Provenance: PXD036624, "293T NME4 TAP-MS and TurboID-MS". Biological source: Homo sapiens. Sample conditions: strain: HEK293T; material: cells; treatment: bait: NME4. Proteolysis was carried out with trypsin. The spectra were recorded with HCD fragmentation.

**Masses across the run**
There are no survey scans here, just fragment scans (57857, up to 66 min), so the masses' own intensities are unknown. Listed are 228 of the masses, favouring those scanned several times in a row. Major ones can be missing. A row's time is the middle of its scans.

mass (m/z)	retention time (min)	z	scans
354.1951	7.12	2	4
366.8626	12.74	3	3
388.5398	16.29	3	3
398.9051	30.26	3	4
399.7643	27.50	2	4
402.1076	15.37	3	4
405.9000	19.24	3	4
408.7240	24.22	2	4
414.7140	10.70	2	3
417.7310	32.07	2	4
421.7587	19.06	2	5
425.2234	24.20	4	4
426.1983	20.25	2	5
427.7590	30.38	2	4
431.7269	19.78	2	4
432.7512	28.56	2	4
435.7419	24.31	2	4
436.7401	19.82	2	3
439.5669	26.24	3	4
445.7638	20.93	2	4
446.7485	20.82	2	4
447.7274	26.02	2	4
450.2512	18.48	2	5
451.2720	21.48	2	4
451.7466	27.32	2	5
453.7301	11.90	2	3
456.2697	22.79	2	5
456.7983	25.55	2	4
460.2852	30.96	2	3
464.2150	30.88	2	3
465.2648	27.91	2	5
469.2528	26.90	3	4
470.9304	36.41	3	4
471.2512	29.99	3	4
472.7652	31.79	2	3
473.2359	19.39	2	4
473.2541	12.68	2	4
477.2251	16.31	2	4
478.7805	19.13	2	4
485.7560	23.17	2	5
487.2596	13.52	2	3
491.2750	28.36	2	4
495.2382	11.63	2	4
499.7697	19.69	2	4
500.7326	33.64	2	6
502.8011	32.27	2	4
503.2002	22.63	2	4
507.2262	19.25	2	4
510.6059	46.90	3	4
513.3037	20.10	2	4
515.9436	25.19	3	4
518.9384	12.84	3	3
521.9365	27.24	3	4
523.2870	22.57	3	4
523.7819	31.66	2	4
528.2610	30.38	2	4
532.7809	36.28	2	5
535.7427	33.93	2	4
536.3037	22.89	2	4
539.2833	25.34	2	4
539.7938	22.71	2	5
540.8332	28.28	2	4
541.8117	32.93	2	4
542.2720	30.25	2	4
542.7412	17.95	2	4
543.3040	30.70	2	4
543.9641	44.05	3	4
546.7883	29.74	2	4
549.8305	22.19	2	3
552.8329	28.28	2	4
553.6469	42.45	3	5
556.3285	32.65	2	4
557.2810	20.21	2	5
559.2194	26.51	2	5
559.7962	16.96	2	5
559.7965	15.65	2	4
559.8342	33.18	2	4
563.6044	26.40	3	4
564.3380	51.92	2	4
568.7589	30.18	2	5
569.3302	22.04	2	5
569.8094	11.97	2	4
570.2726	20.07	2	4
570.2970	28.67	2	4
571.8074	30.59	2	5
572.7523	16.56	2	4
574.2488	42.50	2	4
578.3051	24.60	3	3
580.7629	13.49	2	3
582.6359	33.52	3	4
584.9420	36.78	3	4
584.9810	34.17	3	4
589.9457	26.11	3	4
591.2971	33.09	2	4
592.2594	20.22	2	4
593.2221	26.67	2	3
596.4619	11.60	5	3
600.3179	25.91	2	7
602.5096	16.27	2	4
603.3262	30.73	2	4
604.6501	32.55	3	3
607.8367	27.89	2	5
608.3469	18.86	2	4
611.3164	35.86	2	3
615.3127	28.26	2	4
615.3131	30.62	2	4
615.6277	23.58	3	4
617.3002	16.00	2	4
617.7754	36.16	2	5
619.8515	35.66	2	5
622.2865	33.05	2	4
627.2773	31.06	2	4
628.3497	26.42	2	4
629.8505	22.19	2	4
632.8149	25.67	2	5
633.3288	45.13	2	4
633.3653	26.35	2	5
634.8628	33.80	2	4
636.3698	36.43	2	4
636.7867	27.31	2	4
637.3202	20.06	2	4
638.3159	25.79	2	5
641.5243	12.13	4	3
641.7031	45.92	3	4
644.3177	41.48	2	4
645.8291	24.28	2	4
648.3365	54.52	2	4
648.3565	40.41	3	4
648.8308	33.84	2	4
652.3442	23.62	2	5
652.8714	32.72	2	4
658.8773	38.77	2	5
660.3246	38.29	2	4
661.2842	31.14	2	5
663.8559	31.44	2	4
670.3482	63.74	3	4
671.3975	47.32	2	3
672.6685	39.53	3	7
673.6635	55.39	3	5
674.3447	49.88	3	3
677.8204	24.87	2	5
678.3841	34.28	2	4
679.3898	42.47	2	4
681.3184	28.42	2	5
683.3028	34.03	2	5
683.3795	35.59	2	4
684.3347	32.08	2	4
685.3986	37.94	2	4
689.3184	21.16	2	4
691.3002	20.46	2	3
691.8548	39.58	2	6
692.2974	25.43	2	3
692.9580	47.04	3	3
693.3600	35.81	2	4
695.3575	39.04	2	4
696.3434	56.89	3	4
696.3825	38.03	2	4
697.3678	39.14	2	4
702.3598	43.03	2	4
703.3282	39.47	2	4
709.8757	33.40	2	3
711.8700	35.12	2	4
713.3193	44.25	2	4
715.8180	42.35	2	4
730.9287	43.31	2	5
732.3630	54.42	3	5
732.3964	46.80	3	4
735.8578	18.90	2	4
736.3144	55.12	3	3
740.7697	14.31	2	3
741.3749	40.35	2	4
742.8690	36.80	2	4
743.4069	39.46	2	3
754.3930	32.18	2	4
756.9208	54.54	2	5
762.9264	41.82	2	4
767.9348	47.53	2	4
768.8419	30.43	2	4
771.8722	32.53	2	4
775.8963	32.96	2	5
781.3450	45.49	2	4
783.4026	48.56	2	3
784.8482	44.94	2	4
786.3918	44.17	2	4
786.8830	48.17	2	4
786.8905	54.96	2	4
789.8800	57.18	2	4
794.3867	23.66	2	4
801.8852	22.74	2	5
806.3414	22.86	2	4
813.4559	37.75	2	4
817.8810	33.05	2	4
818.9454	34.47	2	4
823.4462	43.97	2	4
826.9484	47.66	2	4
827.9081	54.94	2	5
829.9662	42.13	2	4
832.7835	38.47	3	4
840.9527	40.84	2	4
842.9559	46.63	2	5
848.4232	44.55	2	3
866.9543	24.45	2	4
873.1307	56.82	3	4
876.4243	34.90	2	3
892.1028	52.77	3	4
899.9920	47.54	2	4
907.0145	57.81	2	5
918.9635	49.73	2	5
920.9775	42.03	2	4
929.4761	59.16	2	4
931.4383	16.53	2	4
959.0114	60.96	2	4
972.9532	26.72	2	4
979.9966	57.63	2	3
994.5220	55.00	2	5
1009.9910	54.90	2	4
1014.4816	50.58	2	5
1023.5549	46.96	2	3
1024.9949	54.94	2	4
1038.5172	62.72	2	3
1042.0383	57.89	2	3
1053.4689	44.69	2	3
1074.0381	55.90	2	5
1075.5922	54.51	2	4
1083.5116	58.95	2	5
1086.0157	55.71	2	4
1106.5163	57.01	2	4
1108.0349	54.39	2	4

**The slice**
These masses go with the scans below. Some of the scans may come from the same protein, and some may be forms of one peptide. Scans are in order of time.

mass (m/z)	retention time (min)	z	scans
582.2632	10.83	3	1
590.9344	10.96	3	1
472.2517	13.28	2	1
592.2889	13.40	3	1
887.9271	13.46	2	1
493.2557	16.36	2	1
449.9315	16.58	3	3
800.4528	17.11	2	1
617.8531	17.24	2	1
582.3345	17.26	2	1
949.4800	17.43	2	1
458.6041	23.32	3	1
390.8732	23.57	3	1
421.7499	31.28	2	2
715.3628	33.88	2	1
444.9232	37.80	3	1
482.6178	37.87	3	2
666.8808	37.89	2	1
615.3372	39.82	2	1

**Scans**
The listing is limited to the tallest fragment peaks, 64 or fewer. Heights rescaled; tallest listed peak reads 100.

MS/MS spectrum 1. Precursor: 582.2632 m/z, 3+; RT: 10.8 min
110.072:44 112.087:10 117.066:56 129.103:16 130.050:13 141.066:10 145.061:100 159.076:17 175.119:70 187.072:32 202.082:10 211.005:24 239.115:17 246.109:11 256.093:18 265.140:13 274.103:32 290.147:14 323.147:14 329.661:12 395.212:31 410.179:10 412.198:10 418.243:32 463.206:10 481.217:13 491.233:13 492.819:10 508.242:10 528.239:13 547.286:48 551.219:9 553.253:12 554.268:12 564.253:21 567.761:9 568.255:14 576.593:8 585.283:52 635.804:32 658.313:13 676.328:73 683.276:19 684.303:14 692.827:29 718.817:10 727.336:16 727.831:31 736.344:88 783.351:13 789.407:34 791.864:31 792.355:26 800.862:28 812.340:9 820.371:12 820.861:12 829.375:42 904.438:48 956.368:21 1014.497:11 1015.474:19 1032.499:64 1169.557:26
Leading candidate: SGESNTHQDIEEKDR, 99%
Peaks accounted for:
ion	m/z
y1	175.119
y2	290.147
y3	418.243
y4	547.286
y5	676.328
y6	789.407
y6++	395.212
y7	904.438
y8	1032.499
y9	1169.557
y9++	585.283
y10++	635.804
y11++	692.827
y12++	736.344
y12+++	491.233
y13++	800.862
y14++	829.375
y14+++	553.253
b2	145.061
b3	274.103
b9	956.368
y4-H2O++	265.140
y5-H2O	658.313
y5-H2O++	329.661
y8-H2O	1014.497
y8-NH3	1015.474
y8-NH3++	508.242
y12-H2O++	727.336
y12-NH3++	727.831
y13-H2O++	791.864
y13-NH3++	792.355
y14-H2O++	820.371
y14-NH3++	820.861
b3-H2O	256.093
a2	117.066
a3	246.109
prec-NH3+++	576.593
int GE-CO	159.076
int GE	187.072
int SN	202.082
int TH	239.115
int NTHQ	481.217
H immonium	110.072
R-NH3 immonium	112.087

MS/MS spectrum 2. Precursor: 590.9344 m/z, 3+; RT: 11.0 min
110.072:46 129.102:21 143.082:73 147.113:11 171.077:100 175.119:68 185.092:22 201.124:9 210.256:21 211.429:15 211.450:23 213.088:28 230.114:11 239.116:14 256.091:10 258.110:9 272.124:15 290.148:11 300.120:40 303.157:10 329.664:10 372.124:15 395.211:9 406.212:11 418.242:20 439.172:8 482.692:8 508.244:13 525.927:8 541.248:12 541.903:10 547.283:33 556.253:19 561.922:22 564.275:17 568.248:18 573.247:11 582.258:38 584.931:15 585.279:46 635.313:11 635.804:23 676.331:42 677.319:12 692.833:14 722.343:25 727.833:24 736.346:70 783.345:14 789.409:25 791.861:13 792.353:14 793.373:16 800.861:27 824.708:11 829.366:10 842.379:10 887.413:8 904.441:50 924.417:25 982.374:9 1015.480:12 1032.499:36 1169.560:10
Compared with scan 1, the neutral mass is about 26.01 Da heavier. The peaks in common include that scan's y8, y9, y9++, y10++, y11++, y12++, y13++ and y14++. Moved by the same mass: that scan's b2 to 171.077, b3 to 300.120, b9 to 982.374.
Leading candidate: [Delta:H(2)C(2)]-SGESNTHQDIEEKDR, 80% or something unlisted, 20%
Peaks accounted for:
ion	m/z
y1	175.119
y2	290.148
y3	418.242
y4	547.283
y5	676.331
y6	789.409
y6++	395.211
y7	904.441
y8	1032.499
y9	1169.560
y9++	585.279
y10++	635.804
y11++	692.833
y12++	736.346
y13++	800.861
y14++	829.366
b2	171.077
b3	300.120
b9	982.374
y5-H2O++	329.664
y7-NH3	887.413
y8-NH3	1015.480
y8-NH3++	508.244
y12-NH3++	727.833
y13-H2O++	791.861
y13-NH3++	792.353
b9-H2O++	482.692
a2	143.082
a3	272.124
prec-H2O+++	584.931
int TH	239.116
H immonium	110.072

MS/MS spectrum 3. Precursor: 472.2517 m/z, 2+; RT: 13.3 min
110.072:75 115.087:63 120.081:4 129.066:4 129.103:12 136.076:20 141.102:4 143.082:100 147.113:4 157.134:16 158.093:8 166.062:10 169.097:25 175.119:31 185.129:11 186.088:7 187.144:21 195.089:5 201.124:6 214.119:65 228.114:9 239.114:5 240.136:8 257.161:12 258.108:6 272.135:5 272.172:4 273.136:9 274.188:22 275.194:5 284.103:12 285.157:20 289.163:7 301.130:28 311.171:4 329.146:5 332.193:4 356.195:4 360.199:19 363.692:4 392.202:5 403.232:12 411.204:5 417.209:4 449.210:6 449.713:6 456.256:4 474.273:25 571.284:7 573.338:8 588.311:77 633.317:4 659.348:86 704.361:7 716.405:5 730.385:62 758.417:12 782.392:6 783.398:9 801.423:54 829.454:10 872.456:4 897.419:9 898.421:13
Leading candidate: AAAAADLANR, 99%
Peaks accounted for:
ion	m/z
y1	175.119
y2	289.163
y3	360.199
y5	588.311
y6	659.348
y7	730.385
y8	801.423
y9	872.456
b2	143.082
b3	214.119
b4	285.157
b5	356.195
y1-NH3	158.093
y2-NH3	272.135
y4-NH3	456.256
y5-NH3	571.284
a2	115.087
a4	257.161
int LA-CO	157.134
int LA	185.129
int AN	186.088
int AAD	258.108
int AAAD	329.146

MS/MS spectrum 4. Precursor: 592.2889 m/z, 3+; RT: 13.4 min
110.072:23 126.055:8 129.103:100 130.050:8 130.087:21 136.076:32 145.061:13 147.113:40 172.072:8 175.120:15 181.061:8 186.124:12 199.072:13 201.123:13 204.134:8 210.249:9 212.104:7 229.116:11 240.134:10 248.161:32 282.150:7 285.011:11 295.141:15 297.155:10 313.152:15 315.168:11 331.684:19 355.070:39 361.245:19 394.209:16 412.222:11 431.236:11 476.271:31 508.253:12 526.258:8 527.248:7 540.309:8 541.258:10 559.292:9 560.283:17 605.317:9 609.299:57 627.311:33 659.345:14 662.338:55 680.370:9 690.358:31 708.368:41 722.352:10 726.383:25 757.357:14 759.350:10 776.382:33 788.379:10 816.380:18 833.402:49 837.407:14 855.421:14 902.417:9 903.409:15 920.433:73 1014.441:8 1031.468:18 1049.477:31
Leading candidate: EGKPGGTVESGNGEDLTK, 99%
Peaks accounted for:
ion	m/z
y1	147.113
y2	248.161
y3	361.245
y4	476.271
y5	605.317
y6	662.338
y7	776.382
y8	833.402
y9	920.433
y10	1049.477
b3	315.168
b4	412.222
b6	526.258
b7	627.311
b8	726.383
b9	855.421
y1-H2O	129.103
y1-NH3	130.087
y7-NH3	759.350
y8-NH3	816.380
y9-H2O	902.417
y9-NH3	903.409
y10-H2O	1031.468
b3-H2O	297.155
b4-H2O	394.209
b6-H2O	508.253
b7-H2O	609.299
b8-H2O	708.368
b9-H2O	837.407
int SG	145.061
int GN	172.072
int GK	186.124
int TV	201.123
int PGG	212.104
int PGGT	313.152

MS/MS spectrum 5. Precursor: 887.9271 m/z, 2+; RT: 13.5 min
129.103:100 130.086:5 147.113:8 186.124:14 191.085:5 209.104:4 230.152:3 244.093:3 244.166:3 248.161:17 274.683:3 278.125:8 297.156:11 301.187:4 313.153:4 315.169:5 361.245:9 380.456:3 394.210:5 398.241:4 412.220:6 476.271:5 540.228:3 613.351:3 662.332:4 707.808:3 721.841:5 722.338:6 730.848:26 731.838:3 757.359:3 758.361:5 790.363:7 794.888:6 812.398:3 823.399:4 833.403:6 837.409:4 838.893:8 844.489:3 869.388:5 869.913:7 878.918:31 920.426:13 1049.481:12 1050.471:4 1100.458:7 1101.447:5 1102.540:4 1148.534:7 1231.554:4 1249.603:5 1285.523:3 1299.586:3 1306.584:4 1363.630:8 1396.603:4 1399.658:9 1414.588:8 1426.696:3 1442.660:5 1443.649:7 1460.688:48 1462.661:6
The same neutral mass as scan 4, at another charge and at about the same time. The peaks in common include that scan's y1, y2, y3, y4, y6, y8, y9 and y10.
Leading candidate: EGKPGGTVESGNGEDLTK, 99%
Peaks accounted for:
ion	m/z
y1	147.113
y2	248.161
y3	361.245
y4	476.271
y6	662.332
y8	833.403
y9	920.426
y10	1049.481
y11	1148.534
y12	1249.603
y14	1363.630
y15	1460.688
y15++	730.848
y16++	794.888
y17++	823.399
b3	315.169
b4	412.220
b14	1299.586
b15	1414.588
b15++	707.808
y1-H2O	129.103
y1-NH3	130.086
y2-H2O	230.152
y7-H2O	758.361
y15-H2O	1442.660
y15-NH3	1443.649
y15-H2O++	721.841
y15-NH3++	722.338
b3-H2O	297.156
b4-H2O	394.210
b9-H2O	837.409
b15-H2O	1396.603
prec-H2O++	878.918
int GK	186.124
int PGGT	313.153

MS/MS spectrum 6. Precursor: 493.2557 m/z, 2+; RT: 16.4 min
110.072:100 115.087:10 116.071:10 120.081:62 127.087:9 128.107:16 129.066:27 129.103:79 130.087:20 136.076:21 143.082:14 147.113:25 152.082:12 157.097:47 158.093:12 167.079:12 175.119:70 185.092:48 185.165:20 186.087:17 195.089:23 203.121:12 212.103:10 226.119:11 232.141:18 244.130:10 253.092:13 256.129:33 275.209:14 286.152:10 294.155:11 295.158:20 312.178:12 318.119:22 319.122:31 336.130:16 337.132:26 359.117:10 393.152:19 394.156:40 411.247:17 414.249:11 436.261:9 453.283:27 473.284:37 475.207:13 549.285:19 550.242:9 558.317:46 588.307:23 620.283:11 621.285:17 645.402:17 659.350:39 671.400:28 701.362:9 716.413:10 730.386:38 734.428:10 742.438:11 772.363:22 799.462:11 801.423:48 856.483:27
Relative to scan 3, the neutral mass is about 42.01 Da heavier. Recurring here: scan 3's y1, y5, y6, y7 and y8. Shifted by that mass: that scan's b2 to 185.092, b3 to 256.129.
Leading candidate: [Acetyl]-AAAAADLANR, 85% or something unlisted, 15%
Peaks accounted for:
ion	m/z
y1	175.119
y4	473.284
y5	588.307
y6	659.350
y7	730.386
y8	801.423
b2	185.092
b3	256.129
y1-NH3	158.093
b2-H2O	167.079
a2	157.097

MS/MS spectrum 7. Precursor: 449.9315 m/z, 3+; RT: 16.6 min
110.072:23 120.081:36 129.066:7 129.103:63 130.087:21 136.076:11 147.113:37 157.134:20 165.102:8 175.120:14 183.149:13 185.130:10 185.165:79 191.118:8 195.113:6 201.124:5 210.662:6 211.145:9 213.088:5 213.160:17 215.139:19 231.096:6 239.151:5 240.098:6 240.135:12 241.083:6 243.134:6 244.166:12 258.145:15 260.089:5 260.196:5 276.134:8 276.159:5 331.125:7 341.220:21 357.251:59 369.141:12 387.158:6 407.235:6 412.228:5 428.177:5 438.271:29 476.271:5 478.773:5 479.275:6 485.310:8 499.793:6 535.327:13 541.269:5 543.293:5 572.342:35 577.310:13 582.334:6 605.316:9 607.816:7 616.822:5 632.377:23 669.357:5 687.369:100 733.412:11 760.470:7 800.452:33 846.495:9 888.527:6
Leading candidate: LAFQQKPPPPPK, 99%
Peaks accounted for:
ion	m/z
y1	147.113
y2	244.166
y3	341.220
y4	438.271
y5	535.327
y6	632.377
y7	760.470
y8	888.527
y10++	582.334
b2	185.130
b7++	407.235
y1-H2O	129.103
y1-NH3	130.087
a2	157.134
F immonium	120.081

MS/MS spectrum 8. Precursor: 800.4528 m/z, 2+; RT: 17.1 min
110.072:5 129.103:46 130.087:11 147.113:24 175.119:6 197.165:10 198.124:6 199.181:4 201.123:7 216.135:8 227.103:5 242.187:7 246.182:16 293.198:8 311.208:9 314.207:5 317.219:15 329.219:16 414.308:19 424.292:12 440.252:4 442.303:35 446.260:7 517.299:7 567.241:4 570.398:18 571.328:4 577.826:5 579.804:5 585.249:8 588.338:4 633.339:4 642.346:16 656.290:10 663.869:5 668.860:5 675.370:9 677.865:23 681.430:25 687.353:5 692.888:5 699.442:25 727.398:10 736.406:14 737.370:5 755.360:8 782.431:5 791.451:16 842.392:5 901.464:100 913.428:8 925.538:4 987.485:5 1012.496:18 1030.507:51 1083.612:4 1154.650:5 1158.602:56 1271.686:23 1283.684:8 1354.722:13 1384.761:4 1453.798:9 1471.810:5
Leading candidate: KSIIKEPESAAEAVK, 99%
Peaks accounted for:
ion	m/z
y1	147.113
y2	246.182
y3	317.219
y4	446.260
y5	517.299
y6	588.338
y7	675.370
y9	901.464
y10	1030.507
y11	1158.602
y11++	579.804
y12	1271.686
y13	1384.761
y13++	692.888
y14	1471.810
y14++	736.406
b2	216.135
b3	329.219
b4	442.303
b5	570.398
b6	699.442
b8	925.538
b10	1083.612
b11	1154.650
b11++	577.826
b12	1283.684
b12++	642.346
b13	1354.722
b13++	677.865
b14	1453.798
b14++	727.398
y1-H2O	129.103
y1-NH3	130.087
y10-H2O	1012.496
b2-H2O	198.124
b3-H2O	311.208
b4-H2O	424.292
b6-H2O	681.430
b12-H2O++	633.339
b13-H2O++	668.860
a4	414.308
prec-H2O++	791.451
int SI	201.123
int EP	227.103
int IK	242.187
int SII	314.207
int PESAAE	585.249

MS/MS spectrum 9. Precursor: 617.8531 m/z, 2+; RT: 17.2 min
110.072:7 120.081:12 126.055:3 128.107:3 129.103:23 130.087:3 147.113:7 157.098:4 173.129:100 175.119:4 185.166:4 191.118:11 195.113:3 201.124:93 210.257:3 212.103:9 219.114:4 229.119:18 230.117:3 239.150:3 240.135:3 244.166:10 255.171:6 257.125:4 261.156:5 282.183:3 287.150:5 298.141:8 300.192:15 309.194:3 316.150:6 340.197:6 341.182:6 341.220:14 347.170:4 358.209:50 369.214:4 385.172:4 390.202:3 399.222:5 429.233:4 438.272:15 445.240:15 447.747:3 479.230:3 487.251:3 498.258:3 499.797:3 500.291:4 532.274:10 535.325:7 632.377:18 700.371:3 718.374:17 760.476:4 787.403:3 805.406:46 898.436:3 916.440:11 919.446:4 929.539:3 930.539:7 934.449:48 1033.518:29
Against scan 7, the neutral mass is about 113.08 Da lighter. Shared peaks include scan 7's y1, y2, y3, y4, y5, y6 and y7.
Leading candidate: AFQQKPPPPPK, 99%
Peaks accounted for:
ion	m/z
y1	147.113
y2	244.166
y3	341.220
y4	438.272
y5	535.325
y6	632.377
y7	760.476
b2	219.114
b3	347.170
b6	700.371
b7++	399.222
b8++	447.747
y1-H2O	129.103
y1-NH3	130.087
y9-NH3++	500.291
a2	191.118
F immonium	120.081

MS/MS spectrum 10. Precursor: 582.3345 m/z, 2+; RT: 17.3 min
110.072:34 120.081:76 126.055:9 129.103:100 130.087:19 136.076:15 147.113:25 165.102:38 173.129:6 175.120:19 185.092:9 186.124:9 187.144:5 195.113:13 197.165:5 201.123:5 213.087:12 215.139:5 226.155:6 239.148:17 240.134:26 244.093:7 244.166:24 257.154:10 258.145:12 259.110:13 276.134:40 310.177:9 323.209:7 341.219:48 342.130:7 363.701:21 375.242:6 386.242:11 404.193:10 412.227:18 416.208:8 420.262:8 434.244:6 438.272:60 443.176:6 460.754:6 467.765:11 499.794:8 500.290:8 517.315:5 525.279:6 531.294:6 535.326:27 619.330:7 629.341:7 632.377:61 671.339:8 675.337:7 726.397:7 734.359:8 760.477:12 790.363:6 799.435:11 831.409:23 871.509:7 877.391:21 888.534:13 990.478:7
Compared with scan 9, this peptide measures about 71.04 Da lighter. Shared peaks include that scan's y1, y2, y3, y4, y5, y6 and y7. Shifted by that mass, divided by the ion's charge: scan 9's b3 to 276.134 (b2 here), b6 to 629.341 (b5 here), b7++ to 363.701 (b6++ here), b8++ to 412.227 (b7++ here).
Leading candidate: FQQKPPPPPK, 99%
Peaks accounted for:
ion	m/z
y1	147.113
y2	244.166
y3	341.219
y4	438.272
y5	535.326
y6	632.377
y7	760.477
y8	888.534
b2	276.134
b3	404.193
b5	629.341
b6	726.397
b6++	363.701
b7++	412.227
b8++	460.754
y1-H2O	129.103
y1-NH3	130.087
y2-H2O	226.155
y3-H2O	323.209
y4-H2O	420.262
y8-NH3	871.509
y9-NH3++	500.290
b2-NH3	259.110
int PP	195.113
F immonium	120.081

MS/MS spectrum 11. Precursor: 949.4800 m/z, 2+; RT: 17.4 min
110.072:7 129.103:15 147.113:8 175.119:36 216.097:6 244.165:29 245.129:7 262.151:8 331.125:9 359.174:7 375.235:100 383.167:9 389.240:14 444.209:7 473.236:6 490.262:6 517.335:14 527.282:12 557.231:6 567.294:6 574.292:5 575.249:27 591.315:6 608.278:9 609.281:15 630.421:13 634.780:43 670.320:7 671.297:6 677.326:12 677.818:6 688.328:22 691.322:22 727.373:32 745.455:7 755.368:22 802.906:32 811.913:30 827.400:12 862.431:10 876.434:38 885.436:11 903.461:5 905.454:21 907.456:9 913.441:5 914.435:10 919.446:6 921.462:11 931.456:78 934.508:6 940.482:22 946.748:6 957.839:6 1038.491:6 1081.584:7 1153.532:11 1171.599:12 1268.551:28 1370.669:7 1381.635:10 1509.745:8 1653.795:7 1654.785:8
Leading candidate: RGGEVLDSSHDDIKLEK, 90%
Peaks accounted for:
ion	m/z
y1	147.113
y3	389.240
y4	517.335
y5	630.421
y10	1171.599
b7	727.373
b10	1038.491
b11	1153.532
b12	1268.551
b12++	634.780
b13	1381.635
b13++	691.322
b14	1509.745
b14++	755.368
b15++	811.913
b16++	876.434
y1-H2O	129.103
y8-H2O++	490.262
y16-H2O++	862.431
b4-NH3	383.167
b15-H2O++	802.906
prec-H2O++	940.482
H immonium	110.072

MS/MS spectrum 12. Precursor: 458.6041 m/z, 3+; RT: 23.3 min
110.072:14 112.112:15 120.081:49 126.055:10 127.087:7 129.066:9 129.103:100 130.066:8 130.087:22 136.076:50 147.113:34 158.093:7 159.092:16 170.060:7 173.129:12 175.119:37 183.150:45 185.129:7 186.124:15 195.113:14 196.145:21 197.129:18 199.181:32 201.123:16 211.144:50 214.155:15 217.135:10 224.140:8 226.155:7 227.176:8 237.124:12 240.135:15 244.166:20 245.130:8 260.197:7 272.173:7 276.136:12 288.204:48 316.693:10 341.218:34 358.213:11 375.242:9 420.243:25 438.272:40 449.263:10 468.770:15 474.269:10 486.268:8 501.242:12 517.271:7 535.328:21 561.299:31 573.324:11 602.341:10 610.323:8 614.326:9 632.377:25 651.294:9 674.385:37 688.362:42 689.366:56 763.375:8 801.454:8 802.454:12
Relative to scan 7, the neutral mass is about 26.02 Da heavier. Recurring here: that scan's y1, y2, y3, y4, y5 and y6. Moved by the same mass, divided by the ion's charge: scan 7's b2 to 211.144, b7++ to 420.243.
Leading candidate: [Delta:H(2)C(2)]-LAFQQKPPPPPK, 85% or something unlisted, 15%
Peaks accounted for:
ion	m/z
y1	147.113
y2	244.166
y3	341.218
y4	438.272
y5	535.328
y6	632.377
y6++	316.693
b2	211.144
b3	358.213
b4	486.268
b5	614.326
b7++	420.243
b8++	468.770
y1-H2O	129.103
y1-NH3	130.087
y2-H2O	226.155
a1	112.112
a2	183.150
F immonium	120.081

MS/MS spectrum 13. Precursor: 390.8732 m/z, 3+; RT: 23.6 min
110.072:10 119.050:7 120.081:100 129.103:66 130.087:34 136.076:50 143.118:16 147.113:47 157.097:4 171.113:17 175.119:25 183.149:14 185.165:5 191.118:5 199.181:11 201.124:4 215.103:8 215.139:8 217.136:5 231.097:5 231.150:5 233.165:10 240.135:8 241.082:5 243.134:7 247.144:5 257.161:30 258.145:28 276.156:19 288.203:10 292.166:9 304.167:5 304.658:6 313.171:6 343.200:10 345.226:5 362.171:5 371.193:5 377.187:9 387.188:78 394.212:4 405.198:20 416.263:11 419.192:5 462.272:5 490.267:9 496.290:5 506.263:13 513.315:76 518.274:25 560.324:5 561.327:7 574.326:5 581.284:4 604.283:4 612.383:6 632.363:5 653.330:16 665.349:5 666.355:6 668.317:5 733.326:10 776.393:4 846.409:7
Leading candidate: YKVDFIEEK, 99%
Peaks accounted for:
ion	m/z
y1	147.113
y2	276.156
y3	405.198
y5	665.349
b2	292.166
b4	506.263
b5	653.330
y1-H2O	129.103
y1-NH3	130.087
y2-H2O	258.145
y3-H2O	387.188
int VD	215.103
int IE-CO	215.139
int IE	243.134
int KVD	343.200
int VDF	362.171
int KVDF	490.267
F immonium	120.081
Y immonium	136.076

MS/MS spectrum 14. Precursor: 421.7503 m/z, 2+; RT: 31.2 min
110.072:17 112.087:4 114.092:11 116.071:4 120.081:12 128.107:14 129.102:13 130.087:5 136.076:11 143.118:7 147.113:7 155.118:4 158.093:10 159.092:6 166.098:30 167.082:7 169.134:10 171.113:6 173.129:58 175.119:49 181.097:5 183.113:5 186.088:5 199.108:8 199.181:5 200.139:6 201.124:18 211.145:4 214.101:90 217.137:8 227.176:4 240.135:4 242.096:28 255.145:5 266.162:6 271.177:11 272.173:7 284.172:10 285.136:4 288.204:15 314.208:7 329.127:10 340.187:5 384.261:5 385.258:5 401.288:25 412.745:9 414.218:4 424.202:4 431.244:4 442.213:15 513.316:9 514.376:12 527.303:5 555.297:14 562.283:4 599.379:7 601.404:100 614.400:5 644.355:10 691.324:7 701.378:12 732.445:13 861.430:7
Leading candidate: PMVNLIR, 60% or something unlisted, 40%
Peaks accounted for:
ion	m/z
y1	175.119
y2	288.204
y3	401.288
y5	614.400
b4	442.213
b5	555.297
y1-NH3	158.093
y2-NH3	271.177
y3-NH3	384.261
b4-H2O	424.202
a4	414.218
a5	527.303
prec-H2O++	412.745
R-NH3 immonium	112.087
Likely co-fragmented peptide: TVVTGIEMFHK, charge 3, m/z 421.23; its peaks: y1 147.113, b2 201.124, y2 284.172, y3 431.244, y4 562.283, y5 691.324, y7 861.430

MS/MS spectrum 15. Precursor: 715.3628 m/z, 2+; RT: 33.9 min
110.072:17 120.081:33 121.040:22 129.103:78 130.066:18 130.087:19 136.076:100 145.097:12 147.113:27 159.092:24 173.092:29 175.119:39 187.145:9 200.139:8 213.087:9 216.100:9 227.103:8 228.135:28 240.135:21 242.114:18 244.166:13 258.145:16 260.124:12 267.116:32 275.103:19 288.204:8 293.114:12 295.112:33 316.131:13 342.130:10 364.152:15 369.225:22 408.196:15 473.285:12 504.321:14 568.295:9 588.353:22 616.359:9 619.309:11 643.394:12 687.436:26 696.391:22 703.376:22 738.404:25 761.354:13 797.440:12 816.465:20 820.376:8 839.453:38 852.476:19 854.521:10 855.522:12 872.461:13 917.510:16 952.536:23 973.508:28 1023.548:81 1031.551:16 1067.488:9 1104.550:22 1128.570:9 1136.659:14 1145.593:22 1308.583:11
Leading candidate: TGTFPETPMVPPR, 99%
Peaks accounted for:
ion	m/z
y1	175.119
y3	369.225
y6	696.391
y7	797.440
y9	1023.548
b3	260.124
b3-H2O	242.114
F immonium	120.081

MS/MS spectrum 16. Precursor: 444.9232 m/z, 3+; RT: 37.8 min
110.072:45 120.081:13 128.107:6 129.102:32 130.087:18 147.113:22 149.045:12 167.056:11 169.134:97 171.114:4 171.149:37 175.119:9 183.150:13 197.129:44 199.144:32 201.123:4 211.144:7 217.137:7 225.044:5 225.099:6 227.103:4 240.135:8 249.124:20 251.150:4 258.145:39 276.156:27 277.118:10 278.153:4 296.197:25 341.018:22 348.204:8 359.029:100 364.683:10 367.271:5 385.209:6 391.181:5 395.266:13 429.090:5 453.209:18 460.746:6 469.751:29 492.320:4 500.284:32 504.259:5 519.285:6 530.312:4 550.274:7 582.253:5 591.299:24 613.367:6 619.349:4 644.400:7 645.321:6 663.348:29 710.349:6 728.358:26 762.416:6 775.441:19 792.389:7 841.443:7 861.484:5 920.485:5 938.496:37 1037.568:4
Leading candidate: PVVVPLHSLDEK, 99%
Peaks accounted for:
ion	m/z
y1	147.113
y2	276.156
y3	391.181
y5	591.299
y6	728.358
y6++	364.683
y7	841.443
y8	938.496
y8++	469.751
y9	1037.568
y9++	519.285
b2	197.129
b3	296.197
b4	395.266
b5	492.320
y1-H2O	129.102
y1-NH3	130.087
y2-H2O	258.145
y6-H2O	710.349
y8-H2O	920.485
y8-H2O++	460.746
a2	169.134
a4	367.271
int VV-CO	171.149
int PL-CO	183.150
int VV	199.144
int SL	201.123
int PL	211.144
int HS	225.099
int LH	251.150
int PLH	348.204
int HSLD	453.209
int PLHSLD	663.348
H immonium	110.072

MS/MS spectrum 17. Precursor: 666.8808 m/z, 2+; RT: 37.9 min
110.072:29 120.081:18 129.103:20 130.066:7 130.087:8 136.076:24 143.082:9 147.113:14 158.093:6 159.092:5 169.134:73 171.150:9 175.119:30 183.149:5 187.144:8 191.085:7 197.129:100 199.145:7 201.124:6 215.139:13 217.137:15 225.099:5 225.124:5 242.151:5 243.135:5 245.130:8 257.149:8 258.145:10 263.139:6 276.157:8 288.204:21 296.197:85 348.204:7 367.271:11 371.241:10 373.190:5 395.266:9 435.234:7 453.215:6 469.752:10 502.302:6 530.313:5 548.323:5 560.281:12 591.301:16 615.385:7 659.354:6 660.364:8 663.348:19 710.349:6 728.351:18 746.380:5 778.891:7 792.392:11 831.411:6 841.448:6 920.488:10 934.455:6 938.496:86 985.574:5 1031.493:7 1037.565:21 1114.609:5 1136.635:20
The same neutral mass as scan 16, in a different charge state and at about the same time. The peaks in common include scan 16's b4, y1, y2, y5, y7, y8, y8++ and y9.
Leading candidate: PVVVPLHSLDEK, 99%
Peaks accounted for:
ion	m/z
y1	147.113
y2	276.157
y5	591.301
y7	841.448
y8	938.496
y8++	469.752
y9	1037.565
y10	1136.635
b2	197.129
b3	296.197
b4	395.266
y1-H2O	129.103
y1-NH3	130.087
y2-H2O	258.145
y6-H2O	710.349
y8-H2O	920.488
a2	169.134
a4	367.271
int VV-CO	171.150
int VV	199.145
int SL	201.124
int HS	225.099
int PLH	348.204
int PLHS	435.234
int PLHSL	548.323
int PLHSLD	663.348
H immonium	110.072

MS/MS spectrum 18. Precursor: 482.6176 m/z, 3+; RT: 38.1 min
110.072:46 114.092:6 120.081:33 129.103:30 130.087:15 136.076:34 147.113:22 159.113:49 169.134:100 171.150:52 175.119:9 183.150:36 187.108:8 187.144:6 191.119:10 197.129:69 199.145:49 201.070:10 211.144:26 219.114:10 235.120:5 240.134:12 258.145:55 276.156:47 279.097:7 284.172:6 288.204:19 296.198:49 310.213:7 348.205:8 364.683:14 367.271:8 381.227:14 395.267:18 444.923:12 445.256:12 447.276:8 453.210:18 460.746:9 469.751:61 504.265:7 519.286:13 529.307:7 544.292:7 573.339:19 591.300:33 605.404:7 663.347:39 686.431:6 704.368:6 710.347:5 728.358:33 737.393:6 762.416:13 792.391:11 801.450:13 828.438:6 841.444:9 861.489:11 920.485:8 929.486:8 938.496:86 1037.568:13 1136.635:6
Against scan 16, this peptide measures about 113.08 Da heavier. Shared peaks include that scan's y5, y6, y6++, y7, y8, y8++, y9 and y9++. Shifted by that mass: that scan's b2 to 310.213 (b3 here), b5 to 605.404 (b6 here), y3 to 504.265 (y4 here).
Leading candidate: LPVVVPLHSLDEK, 99%
Peaks accounted for:
ion	m/z
y1	147.113
y2	276.156
y4	504.265
y5	591.300
y6	728.358
y6++	364.683
y7	841.444
y8	938.496
y8++	469.751
y9	1037.568
y9++	519.286
y10	1136.635
y12+++	444.923
b2	211.144
b3	310.213
b6	605.404
y1-H2O	129.103
y1-NH3	130.087
y2-H2O	258.145
y6-H2O	710.347
y8-H2O	920.485
y8-H2O++	460.746
a2	183.150
int PV-CO	169.134
int VV-CO	171.150
int PV	197.129
int VV	199.145
int PVV	296.198
int PLH	348.205
int PVVV	395.267
int HSLD	453.210
int PLHSLD	663.347
H immonium	110.072
y12+++ iso1	445.256

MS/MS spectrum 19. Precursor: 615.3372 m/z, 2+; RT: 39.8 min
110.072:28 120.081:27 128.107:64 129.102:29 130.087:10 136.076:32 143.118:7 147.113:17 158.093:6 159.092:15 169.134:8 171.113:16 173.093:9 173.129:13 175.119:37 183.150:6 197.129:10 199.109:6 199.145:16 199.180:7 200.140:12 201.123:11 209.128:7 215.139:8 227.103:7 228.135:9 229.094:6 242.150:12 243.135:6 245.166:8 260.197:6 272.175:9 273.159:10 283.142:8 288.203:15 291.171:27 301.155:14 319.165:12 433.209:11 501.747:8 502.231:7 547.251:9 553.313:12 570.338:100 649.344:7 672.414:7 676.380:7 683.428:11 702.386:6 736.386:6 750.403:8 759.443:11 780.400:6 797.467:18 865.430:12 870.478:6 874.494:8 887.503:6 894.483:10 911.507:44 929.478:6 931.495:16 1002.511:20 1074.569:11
Leading candidate: [Acetyl]-IYNNIPANLR, 85% or something unlisted, 15%
Peaks accounted for:
ion	m/z
y1	175.119
y2	288.203
y5	570.338
y6	683.428
y7	797.467
y8	911.507
y9	1074.569
b2	319.165
b3	433.209
b4	547.251
y1-NH3	158.093
y5-NH3	553.313
y8-NH3	894.483
b2-H2O	301.155
a1	128.107
a2	291.171
int NI-CO	200.140
int NI	228.135
int NN	229.094
int PAN	283.142
Y immonium	136.076

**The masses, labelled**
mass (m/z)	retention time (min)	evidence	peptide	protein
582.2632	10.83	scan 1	SGESNTHQDIEEKDR	CLPX
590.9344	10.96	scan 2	[Delta:H(2)C(2)]-SGESNTHQDIEEKDR (uncertain)	CLPX, if the peptide is right
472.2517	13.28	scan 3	AAAAADLANR	CLPX
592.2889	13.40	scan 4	EGKPGGTVESGNGEDLTK	DBR1
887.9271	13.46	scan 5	EGKPGGTVESGNGEDLTK	DBR1
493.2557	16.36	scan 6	[Acetyl]-AAAAADLANR	CLPX
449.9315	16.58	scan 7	LAFQQKPPPPPK	CLPX
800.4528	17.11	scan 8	KSIIKEPESAAEAVK	CLPX
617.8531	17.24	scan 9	AFQQKPPPPPK	CLPX
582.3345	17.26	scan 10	FQQKPPPPPK	CLPX
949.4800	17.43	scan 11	RGGEVLDSSHDDIKLEK	CLPX
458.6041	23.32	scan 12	[Delta:H(2)C(2)]-LAFQQKPPPPPK	CLPX
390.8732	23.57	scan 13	YKVDFIEEK	MRPL39
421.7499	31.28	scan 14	PMVNLIR (uncertain)	-
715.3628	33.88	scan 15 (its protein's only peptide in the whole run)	TGTFPETPMVPPR	AGPAT4 (rests on one peptide)
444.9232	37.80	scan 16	PVVVPLHSLDEK	CLPX
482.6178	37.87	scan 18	LPVVVPLHSLDEK	CLPX
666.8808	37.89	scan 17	PVVVPLHSLDEK	CLPX
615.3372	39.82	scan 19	[Acetyl]-IYNNIPANLR	CLPX

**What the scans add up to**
- Scans 1, 3, 6, 7, 8, 9, 10, 11, 12, 16, 17, 18 and 19: 10 peptides of ATP-dependent clpX-like chaperone, mitochondrial (CLPX, O76031). These scans cover residues 144-170, 201-210, 270-286, 453-477 and 500-512 of its 633 residues. Scan 2 may belong here too.